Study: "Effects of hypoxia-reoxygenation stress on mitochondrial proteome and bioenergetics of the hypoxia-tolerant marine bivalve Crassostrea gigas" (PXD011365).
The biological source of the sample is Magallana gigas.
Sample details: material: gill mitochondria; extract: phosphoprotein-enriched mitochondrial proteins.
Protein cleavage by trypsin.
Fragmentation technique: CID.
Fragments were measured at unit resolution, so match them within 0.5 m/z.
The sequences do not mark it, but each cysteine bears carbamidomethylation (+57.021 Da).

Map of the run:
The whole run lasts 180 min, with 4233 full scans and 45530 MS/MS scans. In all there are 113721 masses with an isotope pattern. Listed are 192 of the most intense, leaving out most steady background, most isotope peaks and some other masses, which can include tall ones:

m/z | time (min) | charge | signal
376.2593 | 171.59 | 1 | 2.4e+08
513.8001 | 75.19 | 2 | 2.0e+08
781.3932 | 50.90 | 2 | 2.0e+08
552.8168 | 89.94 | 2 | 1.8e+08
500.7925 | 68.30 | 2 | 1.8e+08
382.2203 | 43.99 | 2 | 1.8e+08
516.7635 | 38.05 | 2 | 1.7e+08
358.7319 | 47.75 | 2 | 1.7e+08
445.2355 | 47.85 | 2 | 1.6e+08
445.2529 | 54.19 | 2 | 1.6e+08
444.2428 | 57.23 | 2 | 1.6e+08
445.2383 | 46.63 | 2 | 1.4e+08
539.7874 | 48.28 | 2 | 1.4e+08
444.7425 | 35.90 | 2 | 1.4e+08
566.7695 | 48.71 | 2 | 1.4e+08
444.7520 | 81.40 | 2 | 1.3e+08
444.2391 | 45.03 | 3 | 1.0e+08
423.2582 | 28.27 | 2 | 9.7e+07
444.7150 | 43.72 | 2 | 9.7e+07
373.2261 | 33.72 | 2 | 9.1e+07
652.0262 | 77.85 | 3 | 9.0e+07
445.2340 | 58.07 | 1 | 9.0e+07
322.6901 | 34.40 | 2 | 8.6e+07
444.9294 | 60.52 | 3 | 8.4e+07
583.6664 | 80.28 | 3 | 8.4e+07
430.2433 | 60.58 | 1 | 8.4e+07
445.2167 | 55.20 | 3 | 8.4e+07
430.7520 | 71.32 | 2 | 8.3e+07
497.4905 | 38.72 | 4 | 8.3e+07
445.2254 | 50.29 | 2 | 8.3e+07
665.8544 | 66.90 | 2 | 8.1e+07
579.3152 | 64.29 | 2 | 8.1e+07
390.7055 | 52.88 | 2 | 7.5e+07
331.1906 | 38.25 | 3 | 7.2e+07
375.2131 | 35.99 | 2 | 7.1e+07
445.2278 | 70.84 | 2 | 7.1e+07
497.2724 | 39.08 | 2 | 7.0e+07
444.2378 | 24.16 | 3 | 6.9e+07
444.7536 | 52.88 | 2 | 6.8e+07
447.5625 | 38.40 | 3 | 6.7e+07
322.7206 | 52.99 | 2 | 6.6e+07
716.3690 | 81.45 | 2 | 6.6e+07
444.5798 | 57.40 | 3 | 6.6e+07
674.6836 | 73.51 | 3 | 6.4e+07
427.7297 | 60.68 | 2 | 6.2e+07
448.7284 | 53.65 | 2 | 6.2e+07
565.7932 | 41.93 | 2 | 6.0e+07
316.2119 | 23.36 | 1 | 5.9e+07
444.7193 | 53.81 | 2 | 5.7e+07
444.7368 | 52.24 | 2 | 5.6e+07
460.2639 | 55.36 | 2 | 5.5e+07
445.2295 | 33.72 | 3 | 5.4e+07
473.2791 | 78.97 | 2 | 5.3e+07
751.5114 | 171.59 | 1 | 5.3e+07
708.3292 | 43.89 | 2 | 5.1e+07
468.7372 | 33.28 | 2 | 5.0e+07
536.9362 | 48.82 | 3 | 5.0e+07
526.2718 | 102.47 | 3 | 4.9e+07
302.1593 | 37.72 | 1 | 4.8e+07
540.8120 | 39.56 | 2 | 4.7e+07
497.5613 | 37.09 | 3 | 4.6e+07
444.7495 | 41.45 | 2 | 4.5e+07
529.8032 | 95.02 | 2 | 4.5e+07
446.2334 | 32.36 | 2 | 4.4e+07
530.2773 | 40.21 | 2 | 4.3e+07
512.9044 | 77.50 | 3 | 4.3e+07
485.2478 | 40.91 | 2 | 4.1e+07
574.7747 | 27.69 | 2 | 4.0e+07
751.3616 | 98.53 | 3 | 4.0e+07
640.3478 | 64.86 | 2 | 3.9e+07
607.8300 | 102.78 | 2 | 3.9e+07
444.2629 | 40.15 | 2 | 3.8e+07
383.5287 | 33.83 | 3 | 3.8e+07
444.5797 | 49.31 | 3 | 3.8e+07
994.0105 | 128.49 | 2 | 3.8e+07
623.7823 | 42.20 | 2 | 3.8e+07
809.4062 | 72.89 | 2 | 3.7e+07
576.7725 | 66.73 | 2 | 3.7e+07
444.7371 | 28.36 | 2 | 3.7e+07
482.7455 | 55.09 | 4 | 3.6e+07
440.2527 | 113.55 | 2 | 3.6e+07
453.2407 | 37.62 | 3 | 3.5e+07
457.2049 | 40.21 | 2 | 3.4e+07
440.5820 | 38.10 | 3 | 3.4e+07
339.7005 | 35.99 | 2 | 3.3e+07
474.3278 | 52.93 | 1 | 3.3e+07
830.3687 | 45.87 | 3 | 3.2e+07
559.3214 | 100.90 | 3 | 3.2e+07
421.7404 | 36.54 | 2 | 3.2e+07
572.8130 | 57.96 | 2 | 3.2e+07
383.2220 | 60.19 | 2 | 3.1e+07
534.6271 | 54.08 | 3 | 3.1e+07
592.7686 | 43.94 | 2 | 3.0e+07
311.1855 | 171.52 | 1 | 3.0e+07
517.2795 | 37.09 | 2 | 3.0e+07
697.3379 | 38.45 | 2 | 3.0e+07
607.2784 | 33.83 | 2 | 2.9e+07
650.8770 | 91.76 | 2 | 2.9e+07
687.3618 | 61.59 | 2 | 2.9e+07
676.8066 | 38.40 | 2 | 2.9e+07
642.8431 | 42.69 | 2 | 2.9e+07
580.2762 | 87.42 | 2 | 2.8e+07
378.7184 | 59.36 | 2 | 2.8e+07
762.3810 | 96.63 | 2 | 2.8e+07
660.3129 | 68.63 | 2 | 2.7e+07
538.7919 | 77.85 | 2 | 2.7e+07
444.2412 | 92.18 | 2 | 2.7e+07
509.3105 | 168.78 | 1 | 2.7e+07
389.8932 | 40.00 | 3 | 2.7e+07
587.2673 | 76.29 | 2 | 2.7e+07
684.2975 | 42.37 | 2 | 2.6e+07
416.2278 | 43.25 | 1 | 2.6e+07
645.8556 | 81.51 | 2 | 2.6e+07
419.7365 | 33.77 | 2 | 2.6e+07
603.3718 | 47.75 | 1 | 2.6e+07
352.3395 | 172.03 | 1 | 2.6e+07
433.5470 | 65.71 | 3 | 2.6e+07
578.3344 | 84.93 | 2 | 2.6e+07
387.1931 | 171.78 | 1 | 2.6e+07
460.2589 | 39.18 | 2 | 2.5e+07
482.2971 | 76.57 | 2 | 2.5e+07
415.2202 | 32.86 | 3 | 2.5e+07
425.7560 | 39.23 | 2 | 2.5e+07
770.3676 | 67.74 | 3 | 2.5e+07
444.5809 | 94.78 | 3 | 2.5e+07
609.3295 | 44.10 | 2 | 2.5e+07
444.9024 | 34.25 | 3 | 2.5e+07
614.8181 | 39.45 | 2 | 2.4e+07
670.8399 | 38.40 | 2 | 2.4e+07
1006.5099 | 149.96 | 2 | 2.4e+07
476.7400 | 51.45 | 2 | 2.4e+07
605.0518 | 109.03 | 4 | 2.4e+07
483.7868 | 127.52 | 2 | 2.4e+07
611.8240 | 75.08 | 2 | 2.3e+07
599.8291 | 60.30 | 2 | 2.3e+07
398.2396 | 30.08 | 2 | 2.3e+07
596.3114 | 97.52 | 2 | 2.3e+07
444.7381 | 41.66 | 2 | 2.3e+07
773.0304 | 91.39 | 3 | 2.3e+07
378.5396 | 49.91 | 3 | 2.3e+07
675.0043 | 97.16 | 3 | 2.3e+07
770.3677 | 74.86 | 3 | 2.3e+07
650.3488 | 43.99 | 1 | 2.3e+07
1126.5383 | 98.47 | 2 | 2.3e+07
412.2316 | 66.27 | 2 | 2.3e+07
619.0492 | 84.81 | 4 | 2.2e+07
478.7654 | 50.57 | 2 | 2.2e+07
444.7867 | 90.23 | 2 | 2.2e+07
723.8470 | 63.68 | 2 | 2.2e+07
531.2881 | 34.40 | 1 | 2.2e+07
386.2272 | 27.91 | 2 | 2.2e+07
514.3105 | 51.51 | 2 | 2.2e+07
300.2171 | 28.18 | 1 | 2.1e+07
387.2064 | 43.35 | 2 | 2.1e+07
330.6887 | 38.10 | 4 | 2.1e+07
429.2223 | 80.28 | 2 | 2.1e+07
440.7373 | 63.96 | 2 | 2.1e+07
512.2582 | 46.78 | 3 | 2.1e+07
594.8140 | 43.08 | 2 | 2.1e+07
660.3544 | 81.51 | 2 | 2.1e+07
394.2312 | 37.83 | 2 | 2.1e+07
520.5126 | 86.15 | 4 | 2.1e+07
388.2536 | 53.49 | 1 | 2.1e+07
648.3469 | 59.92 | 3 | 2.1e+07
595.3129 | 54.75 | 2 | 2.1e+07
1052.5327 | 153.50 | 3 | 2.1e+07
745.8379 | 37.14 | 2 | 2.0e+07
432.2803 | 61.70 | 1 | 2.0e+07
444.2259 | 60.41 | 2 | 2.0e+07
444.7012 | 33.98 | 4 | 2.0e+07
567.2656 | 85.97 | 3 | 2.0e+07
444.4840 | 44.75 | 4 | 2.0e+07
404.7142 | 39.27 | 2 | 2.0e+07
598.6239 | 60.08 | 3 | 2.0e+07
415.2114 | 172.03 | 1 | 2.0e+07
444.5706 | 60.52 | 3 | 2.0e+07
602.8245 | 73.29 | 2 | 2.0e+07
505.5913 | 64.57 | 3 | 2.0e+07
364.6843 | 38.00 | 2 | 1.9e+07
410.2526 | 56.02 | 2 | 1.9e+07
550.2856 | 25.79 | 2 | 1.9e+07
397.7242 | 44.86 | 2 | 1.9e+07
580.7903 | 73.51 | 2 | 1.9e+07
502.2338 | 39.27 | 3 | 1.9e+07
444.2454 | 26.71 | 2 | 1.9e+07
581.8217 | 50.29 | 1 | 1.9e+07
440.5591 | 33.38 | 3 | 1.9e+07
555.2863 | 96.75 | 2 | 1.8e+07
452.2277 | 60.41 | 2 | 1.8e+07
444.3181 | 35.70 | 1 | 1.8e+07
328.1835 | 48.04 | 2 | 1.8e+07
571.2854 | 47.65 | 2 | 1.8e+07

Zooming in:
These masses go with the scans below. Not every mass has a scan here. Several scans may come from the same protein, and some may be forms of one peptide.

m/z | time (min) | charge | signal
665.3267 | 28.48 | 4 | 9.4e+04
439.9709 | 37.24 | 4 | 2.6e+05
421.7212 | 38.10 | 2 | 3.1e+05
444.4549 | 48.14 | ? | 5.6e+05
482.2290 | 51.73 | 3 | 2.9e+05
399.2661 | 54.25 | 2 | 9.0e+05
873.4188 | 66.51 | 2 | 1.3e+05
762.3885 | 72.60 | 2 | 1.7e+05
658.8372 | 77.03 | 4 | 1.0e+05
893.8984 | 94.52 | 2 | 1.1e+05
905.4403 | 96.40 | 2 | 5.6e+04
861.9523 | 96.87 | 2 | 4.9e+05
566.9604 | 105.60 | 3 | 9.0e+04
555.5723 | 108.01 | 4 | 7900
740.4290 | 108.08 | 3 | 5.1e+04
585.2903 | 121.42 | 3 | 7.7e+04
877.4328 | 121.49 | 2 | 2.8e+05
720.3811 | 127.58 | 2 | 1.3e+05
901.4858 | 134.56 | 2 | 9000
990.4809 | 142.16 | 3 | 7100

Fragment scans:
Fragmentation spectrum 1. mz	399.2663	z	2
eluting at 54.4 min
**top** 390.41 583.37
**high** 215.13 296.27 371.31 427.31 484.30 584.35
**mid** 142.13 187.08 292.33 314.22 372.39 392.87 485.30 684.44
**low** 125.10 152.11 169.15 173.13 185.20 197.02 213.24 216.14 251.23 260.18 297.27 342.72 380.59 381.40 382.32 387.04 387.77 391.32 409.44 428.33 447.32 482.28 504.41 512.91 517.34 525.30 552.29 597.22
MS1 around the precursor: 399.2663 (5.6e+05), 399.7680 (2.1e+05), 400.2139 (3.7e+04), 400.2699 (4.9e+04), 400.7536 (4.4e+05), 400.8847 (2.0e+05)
Labelled peaks:
y(3): 371.31
y(4): 484.30
y(5): 583.37
y(5) 2+: 292.33
y(6): 684.44
y(6) 2+: 342.72
b(2): 215.13
b(3): 314.22
b(4): 427.31
b(2)-H2O: 197.02
b(3)-H2O: 296.27
a(2): 187.08
parent-H2O 2+: 390.41
y(3) M+1: 372.39
b(4) M+1: 428.33
y(4) M+1: 485.30
y(5) M+1: 584.35
Peptide: LTVIPVR
Confidence: secure, 98%

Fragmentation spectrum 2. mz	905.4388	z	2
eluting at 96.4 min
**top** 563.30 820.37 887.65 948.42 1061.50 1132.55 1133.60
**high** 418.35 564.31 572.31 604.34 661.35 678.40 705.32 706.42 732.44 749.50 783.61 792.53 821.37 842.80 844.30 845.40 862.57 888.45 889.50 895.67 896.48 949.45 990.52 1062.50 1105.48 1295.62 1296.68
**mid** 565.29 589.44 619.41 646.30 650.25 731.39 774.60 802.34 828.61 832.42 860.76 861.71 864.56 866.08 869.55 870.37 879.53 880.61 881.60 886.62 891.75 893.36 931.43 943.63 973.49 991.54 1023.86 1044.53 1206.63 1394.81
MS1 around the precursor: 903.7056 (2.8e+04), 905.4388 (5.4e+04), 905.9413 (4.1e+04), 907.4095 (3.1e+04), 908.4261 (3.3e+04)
Labelled peaks: no assignments
Peptide: no reliable match

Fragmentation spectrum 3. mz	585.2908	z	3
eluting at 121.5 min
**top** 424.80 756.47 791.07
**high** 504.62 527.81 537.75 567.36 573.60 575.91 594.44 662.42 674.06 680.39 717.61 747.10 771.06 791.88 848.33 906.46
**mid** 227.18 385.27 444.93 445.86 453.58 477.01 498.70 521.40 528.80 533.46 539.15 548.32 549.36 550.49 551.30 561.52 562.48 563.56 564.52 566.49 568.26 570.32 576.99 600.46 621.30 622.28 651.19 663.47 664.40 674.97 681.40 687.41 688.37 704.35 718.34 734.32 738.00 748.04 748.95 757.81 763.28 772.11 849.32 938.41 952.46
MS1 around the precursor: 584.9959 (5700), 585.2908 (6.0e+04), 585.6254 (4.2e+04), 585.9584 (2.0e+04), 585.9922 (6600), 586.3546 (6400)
Labelled peaks:
y(6): 848.33
y(6) 2+: 424.80
y(8) 2+: 537.75
y(9) 2+: 594.44
y(10) 2+: 651.19
y(12) 2+: 756.47
b(5): 567.36
b(6): 680.39
b(8): 906.46
y(5)-NH3: 734.32
b(6)-H2O: 662.42
b(8)-H2O 2+: 444.93
b(5) M+1: 568.26
b(6)-H2O M+1: 663.47
b(6) M+1: 681.40
y(6) M+1: 849.32
Peptide: EIPLNLPEPECWTR
Confidence: probable, 90%

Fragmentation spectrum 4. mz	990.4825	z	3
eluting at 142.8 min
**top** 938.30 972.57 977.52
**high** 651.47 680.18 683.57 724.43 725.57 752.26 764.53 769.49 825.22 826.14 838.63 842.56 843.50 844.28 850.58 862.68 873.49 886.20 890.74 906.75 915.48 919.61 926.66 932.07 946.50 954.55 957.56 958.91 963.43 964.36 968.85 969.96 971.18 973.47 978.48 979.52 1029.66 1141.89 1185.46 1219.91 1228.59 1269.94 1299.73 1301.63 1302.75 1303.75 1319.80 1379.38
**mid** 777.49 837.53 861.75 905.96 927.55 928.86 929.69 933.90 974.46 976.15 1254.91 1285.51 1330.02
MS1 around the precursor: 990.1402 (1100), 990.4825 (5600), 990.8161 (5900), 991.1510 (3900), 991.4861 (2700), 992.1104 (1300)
Labelled peaks: no assignments
Peptide: unassigned

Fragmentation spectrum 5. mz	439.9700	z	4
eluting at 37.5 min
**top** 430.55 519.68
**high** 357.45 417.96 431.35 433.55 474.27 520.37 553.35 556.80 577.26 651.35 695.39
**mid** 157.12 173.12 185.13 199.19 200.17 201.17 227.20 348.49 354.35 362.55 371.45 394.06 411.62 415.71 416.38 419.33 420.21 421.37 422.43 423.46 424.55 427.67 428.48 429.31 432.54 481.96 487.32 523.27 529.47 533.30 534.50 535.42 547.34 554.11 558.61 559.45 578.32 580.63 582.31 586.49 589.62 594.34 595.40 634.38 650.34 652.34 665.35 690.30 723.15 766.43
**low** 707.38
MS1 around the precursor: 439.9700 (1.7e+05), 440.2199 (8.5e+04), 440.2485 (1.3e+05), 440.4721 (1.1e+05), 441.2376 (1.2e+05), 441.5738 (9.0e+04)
Labelled peaks: no assignments
Peptide: unidentified

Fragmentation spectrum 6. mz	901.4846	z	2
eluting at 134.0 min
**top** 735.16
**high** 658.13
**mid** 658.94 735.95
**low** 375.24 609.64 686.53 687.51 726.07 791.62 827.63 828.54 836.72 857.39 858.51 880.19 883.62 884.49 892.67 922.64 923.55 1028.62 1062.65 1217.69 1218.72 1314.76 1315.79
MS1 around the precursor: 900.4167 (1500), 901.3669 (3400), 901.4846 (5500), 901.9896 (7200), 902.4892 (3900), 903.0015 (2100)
Labelled peaks:
y(3): 375.24
y(8): 922.64
y(11): 1217.69
y(12) 2+: 658.13
y(14) 2+: 735.16
y(15) 2+: 791.62
parent-H2O 2+: 892.67
y(8) M+1: 923.55
y(11) M+1: 1218.72
Peptide: YGIPGPPPTPFFGVSLR
Confidence: probable, 90%

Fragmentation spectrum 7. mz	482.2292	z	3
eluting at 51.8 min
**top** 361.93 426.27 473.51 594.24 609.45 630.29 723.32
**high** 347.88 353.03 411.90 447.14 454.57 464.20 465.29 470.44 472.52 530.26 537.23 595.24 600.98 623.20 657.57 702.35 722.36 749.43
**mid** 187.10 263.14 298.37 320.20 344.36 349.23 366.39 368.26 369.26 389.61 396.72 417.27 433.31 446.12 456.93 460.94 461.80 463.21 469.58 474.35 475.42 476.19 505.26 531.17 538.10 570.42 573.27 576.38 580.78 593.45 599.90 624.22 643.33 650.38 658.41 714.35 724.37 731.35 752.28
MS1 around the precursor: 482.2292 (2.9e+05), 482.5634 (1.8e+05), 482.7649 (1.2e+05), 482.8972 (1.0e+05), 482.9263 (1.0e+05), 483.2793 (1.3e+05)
Labelled peaks:
y(3): 349.23
y(5): 537.23
y(6): 594.24
y(7): 723.32
y(8) 2+: 411.90
y(12) 2+: 630.29
b(2): 187.10
b(6): 623.20
b(7): 722.36
b(7) 2+: 361.93
b(8) 2+: 426.27
b(9) 2+: 454.57
y(4)-NH3: 463.21
y(5) M+1: 538.10
y(6) M+1: 595.24
b(6) M+1: 624.22
y(7) M+1: 724.37
Peptide: SVHDALVEGGMSDK
Confidence: probable, 90%

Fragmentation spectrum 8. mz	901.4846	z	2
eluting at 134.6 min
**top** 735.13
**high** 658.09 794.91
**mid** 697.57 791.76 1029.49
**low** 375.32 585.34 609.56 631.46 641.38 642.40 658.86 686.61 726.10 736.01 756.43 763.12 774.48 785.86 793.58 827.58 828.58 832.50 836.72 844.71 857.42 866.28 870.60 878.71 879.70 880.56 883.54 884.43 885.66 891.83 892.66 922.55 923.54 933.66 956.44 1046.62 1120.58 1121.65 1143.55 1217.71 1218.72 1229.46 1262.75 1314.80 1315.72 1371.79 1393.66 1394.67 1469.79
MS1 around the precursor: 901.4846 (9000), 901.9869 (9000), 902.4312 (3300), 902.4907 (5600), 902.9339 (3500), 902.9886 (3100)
Same precursor as scan 6. Shared peaks include scan 6's y(8), y(11), y(12) 2+, y(14) 2+ and y(15) 2+.
Labelled peaks:
y(8): 922.55
y(11): 1217.71
y(11) 2+: 609.56
y(12) 2+: 658.09
y(14) 2+: 735.13
y(15) 2+: 791.76
y(8) M+1: 923.54
y(11) M+1: 1218.72
Peptide: YGIPGPPPTPFFGVSLR
Confidence: secure, 99%

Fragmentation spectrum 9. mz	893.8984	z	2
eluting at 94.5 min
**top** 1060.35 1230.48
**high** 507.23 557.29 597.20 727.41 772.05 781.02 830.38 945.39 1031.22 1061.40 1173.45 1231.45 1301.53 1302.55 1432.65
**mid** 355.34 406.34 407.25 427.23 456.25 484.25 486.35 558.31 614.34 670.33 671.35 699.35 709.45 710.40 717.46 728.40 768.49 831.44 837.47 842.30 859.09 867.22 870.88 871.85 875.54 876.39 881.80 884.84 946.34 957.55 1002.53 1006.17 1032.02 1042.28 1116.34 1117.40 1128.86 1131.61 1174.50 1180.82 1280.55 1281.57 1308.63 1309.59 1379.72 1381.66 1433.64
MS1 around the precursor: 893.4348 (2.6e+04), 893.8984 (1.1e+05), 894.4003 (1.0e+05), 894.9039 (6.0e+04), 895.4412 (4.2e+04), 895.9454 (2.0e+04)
Labelled peaks:
y(3): 406.34
y(4): 507.23
y(5): 670.33
y(6): 830.38
y(7): 945.39
y(8): 1060.35
y(9): 1173.45
y(10): 1230.48
y(11): 1301.53
y(12): 1432.65
y(13) 2+: 781.02
y(14) 2+: 837.47
b(3): 355.34
b(4): 486.35
b(5): 557.29
b(6): 614.34
b(7): 727.41
b(8): 842.30
b(9): 957.55
b(11): 1280.55
b(12): 1381.66
y(8)-H2O: 1042.28
b(6)-NH3: 597.20
b(7)-H2O: 709.45
b(7)-NH3: 710.40
a(7): 699.35
parent-H2O 2+: 884.84
b(5) M+1: 558.31
y(5) M+1: 671.35
b(7) M+1: 728.40
y(6) M+1: 831.44
y(7) M+1: 946.34
y(8) M+1: 1061.40
y(9) M+1: 1174.50
y(10) M+1: 1231.45
b(11) M+1: 1281.57
y(11) M+1: 1302.55
y(12) M+1: 1433.64
Peptide: LLQMAGIDDCYTCAR
Confidence: secure, 99%

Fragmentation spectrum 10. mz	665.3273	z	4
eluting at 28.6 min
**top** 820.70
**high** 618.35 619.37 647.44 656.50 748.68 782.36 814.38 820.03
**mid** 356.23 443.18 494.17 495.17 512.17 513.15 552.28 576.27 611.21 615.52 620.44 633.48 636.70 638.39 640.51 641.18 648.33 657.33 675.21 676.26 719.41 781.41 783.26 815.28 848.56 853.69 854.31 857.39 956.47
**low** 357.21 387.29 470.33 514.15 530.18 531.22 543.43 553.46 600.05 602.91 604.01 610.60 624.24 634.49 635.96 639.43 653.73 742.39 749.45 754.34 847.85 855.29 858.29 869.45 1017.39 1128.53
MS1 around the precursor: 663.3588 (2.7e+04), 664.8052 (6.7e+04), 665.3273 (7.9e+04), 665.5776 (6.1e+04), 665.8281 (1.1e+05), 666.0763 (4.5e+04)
Labelled peaks: no assignments
Peptide: none found

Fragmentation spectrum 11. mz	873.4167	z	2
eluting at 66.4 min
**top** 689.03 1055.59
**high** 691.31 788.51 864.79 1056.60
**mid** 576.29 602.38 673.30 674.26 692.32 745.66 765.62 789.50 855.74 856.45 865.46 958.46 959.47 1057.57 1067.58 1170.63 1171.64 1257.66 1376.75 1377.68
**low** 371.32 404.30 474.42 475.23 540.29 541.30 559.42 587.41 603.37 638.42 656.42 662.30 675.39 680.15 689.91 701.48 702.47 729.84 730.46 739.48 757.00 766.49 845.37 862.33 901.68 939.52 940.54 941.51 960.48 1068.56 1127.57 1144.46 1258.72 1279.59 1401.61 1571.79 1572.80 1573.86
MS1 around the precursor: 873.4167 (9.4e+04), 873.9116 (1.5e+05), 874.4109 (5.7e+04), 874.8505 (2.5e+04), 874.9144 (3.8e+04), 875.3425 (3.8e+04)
Labelled peaks:
y(4): 474.42
y(5): 602.38
y(6): 701.48
y(7): 788.51
y(10): 1055.59
y(11): 1170.63
y(12): 1257.66
y(15) 2+: 765.62
b(6): 576.29
b(7): 691.31
b(9): 845.37
b(10): 958.46
b(12): 1144.46
b(16): 1571.79
b(7)-H2O: 673.30
b(12)-NH3: 1127.57
parent-H2O 2+: 864.79
y(5) M+1: 603.37
b(7) M+1: 692.32
y(7) M+1: 789.50
b(10) M+1: 959.47
y(10) M+1: 1056.60
y(11) M+1: 1171.64
y(12) M+1: 1258.72
Peptide: TDASNSN(+0.98)PGLSVQEAVR
Confidence: secure, 98%

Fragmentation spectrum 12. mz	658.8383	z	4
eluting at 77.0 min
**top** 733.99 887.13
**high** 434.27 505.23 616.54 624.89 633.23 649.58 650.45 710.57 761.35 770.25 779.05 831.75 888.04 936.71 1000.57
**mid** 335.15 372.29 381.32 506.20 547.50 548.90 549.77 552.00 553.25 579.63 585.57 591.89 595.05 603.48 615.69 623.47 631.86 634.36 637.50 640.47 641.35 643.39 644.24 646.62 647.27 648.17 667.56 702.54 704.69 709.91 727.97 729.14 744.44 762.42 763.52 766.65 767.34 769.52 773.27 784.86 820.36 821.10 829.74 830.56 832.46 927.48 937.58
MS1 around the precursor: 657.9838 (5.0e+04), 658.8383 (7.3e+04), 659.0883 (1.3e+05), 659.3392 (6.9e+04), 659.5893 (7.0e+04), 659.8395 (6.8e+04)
Labelled peaks:
y(2): 335.15
y(3): 434.27
y(4): 505.23
y(5): 633.23
y(6): 761.35
y(6) 2+: 381.32
b(12) 2+: 643.39
b(15) 2+: 779.05
b(16) 2+: 829.74
b(17) 2+: 887.13
b(17) 3+: 591.89
b(18) 2+: 936.71
b(18) 3+: 624.89
b(19) 2+: 1000.57
b(19) 3+: 667.56
b(21) 3+: 733.99
b(15)-H2O 2+ or b(15)-NH3 2+: 770.25
b(23) 3+ or b(16)-H2O 2+: 820.36
y(4) M+1: 506.20
y(5) M+1: 634.36
y(6) M+1: 762.42
Peptide: AATTILHQHAIQGDVTDVQQAVCR
Confidence: secure, 99%

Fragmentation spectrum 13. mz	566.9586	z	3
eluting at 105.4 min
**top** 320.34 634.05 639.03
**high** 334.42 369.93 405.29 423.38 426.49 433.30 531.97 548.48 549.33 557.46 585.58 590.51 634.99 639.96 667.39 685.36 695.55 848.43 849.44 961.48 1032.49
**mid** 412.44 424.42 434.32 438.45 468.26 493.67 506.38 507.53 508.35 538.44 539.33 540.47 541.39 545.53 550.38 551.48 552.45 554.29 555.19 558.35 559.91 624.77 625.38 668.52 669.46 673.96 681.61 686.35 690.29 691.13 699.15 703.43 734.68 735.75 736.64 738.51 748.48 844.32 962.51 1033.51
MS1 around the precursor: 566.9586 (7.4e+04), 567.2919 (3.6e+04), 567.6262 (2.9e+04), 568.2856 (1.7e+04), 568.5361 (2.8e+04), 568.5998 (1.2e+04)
Labelled peaks:
y(3): 423.38
y(4): 538.44
y(5): 685.36
y(6): 848.43
y(7): 961.48
y(8): 1032.49
y(9) 2+: 585.58
y(10) 2+: 634.05
y(11) 2+: 690.29
b(3): 320.34
b(4): 433.30
b(6): 667.39
b(6) 2+: 334.42
b(7): 738.51
b(7) 2+: 369.93
b(11) 2+: 639.03
b(12) 2+: 695.55
y(11)-H2O 2+: 681.61
y(3)-H2O or a(4): 405.29
b(8) 2+ or b(11) 3+: 426.49
y(3) M+1: 424.42
b(4) M+1: 434.32
y(5) M+1: 686.35
y(6) M+1: 849.44
y(7) M+1: 962.51
Peptide: (-17.03)-QAHIPHALYFDLYK
Confidence: secure, 99%

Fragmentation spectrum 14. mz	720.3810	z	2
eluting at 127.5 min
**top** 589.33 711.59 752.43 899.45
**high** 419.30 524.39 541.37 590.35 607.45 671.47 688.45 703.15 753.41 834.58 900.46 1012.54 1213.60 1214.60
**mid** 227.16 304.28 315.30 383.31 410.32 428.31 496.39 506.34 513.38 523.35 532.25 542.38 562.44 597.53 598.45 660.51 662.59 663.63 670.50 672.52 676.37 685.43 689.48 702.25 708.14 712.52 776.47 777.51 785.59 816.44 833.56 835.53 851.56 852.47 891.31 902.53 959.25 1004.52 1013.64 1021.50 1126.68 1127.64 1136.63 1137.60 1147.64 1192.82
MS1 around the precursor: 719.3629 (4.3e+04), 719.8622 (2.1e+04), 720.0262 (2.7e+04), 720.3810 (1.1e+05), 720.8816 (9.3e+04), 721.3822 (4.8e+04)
Labelled peaks:
y(2): 304.28
y(3): 419.30
y(4): 532.25
y(5): 589.33
y(6): 752.43
y(7): 899.45
y(8): 1012.54
y(9): 1126.68
y(10): 1213.60
y(10) 2+: 607.45
b(2): 227.16
b(4): 428.31
b(5): 541.37
b(6): 688.45
b(7): 851.56
b(9): 1021.50
b(10): 1136.63
b(4)-H2O: 410.32
b(5)-H2O: 523.35
b(5)-NH3: 524.39
b(6)-H2O: 670.50
b(6)-NH3: 671.47
b(7)-H2O: 833.56
b(9)-NH3: 1004.52
a(5): 513.38
a(6): 660.51
parent-H2O 2+: 711.59
b(5) M+1: 542.38
y(5) M+1: 590.35
b(6)-NH3 M+1: 672.52
b(6) M+1: 689.48
y(6) M+1: 753.41
b(7) M+1: 852.47
y(7) M+1: 900.46
y(8) M+1: 1013.64
y(9) M+1: 1127.64
b(10) M+1: 1137.60
y(10) M+1: 1214.60
Peptide: LLSNLFYGLDER
Confidence: secure, 99%

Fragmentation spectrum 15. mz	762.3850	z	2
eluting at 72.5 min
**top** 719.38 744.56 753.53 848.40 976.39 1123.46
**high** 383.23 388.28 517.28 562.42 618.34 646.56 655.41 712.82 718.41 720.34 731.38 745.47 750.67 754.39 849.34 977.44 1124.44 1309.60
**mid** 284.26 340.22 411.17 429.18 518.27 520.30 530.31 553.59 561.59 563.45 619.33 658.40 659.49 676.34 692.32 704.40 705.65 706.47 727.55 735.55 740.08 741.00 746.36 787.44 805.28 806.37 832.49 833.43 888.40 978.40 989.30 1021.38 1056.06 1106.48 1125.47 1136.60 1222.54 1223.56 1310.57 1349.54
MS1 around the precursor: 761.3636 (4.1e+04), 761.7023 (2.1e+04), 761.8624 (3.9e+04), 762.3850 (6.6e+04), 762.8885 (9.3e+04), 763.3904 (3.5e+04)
Labelled peaks:
y(3): 388.28
y(4): 517.28
y(5): 618.34
y(6): 719.38
y(7): 848.40
y(8): 976.39
y(9): 1123.46
y(9) 2+: 562.42
y(11): 1309.60
y(11) 2+: 655.41
b(6): 676.34
b(7): 805.28
b(10): 1136.60
b(12): 1349.54
y(9)-NH3: 1106.48
b(3)-H2O: 284.26
b(4)-H2O: 383.23
b(5)-H2O: 530.31
b(6)-H2O: 658.40
b(7)-H2O: 787.44
b(8)-H2O: 888.40
a(5): 520.30
parent-H2O 2+: 753.53
y(4) M+1: 518.27
y(5) M+1: 619.33
y(6) M+1: 720.34
y(7) M+1: 849.34
y(8) M+1: 977.44
y(9) M+1: 1124.44
y(11) M+1: 1310.57
Peptide: ITSVFQETTENVR
Confidence: secure, 99%

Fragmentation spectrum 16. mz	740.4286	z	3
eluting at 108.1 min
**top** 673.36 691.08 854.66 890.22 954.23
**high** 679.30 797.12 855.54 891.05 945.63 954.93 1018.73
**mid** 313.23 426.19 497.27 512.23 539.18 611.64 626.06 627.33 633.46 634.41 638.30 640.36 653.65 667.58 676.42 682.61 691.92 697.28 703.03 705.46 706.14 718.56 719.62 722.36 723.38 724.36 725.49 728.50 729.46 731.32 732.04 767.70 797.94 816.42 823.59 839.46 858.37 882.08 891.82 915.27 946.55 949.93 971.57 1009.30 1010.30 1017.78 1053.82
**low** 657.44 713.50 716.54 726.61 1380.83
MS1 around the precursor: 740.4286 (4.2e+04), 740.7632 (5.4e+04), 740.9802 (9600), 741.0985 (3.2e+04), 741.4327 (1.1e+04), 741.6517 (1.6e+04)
Labelled peaks:
y(7): 858.37
y(8): 971.57
y(12): 1380.83
y(12) 2+: 691.08
y(14) 2+: 797.12
y(15) 2+: 854.66
y(16) 2+: 890.22
y(17) 2+: 954.23
y(18) 3+: 679.30
y(19) 2+: 1053.82
y(19) 3+: 703.03
b(3): 313.23
b(5): 512.23
b(6): 627.33
b(8): 839.46
y(11)-H2O 2+: 633.46
b(7)-H2O: 722.36
b(7)-NH3: 723.38
b(7)-NH3 M+1: 724.36
Peptide: LAQQADLVPQLAINIEQVKK
Confidence: probable, 90%

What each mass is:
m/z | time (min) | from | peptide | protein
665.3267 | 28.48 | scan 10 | unassigned | -
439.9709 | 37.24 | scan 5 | unassigned | -
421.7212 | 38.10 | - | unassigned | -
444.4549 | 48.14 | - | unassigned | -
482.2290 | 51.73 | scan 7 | SVHDALVEGGMSDK | Eukaryotic translation initiation factor 3 subunit M (A0A8W8MYJ5)
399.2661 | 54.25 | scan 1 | LTVIPVR | Small ribosomal subunit protein uS5 (A0A8W8HYK1)
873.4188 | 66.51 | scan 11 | TDASNSN(+0.98)PGLSVQEAVR | Zinc transporter 2 (A0A8W8N9K7)
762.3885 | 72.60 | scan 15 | ITSVFQETTENVR | ApaG domain-containing protein (A0A8W8K2N2)
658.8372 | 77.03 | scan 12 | AATTILHQHAIQGDVTDVQQAVCR | BAI1-associated protein 3 (K1PNI3)
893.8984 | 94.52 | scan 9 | LLQMAGIDDCYTCAR | Small ribosomal subunit protein uS5 (A0A8W8HYK1)
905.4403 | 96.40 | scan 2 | unassigned | -
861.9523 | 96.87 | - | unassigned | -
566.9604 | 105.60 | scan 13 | (-17.03)-QAHIPHALYFDLYK | Rhodanese domain-containing protein (A0A8W8I9F3)
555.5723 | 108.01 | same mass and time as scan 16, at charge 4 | LAQQADLVPQLAINIEQVKK | Eukaryotic translation initiation factor 3 subunit M (A0A8W8MYJ5)
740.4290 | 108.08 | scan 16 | LAQQADLVPQLAINIEQVKK | Eukaryotic translation initiation factor 3 subunit M (A0A8W8MYJ5)
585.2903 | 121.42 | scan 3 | EIPLNLPEPECWTR | Rhodanese domain-containing protein (A0A8W8I9F3)
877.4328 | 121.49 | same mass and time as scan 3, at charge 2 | EIPLNLPEPECWTR | Rhodanese domain-containing protein (A0A8W8I9F3)
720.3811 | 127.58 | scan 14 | LLSNLFYGLDER | Eukaryotic translation initiation factor 3 subunit M (A0A8W8MYJ5)
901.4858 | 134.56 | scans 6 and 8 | YGIPGPPPTPFFGVSLR | Cytochrome P450 3A24 (A0A8W8MXI5)
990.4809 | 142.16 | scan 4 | unassigned | -

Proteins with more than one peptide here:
- Scans 1 and 9: 2 peptides of Small ribosomal subunit protein uS5 (A0A8W8HYK1, Magallana gigas). These scans cover residues 198-204 and 251-265 of its 328 residues.
- Scans 3 and 13: 2 peptides of Rhodanese domain-containing protein (A0A8W8I9F3, Magallana gigas). These scans cover residues 68-81 and 88-101 of its 297 residues.
- Scans 7, 14 and 16: 3 peptides of Eukaryotic translation initiation factor 3 subunit M (A0A8W8MYJ5, Magallana gigas). These scans cover residues 109-120, 134-153 and 171-184 of its 384 residues.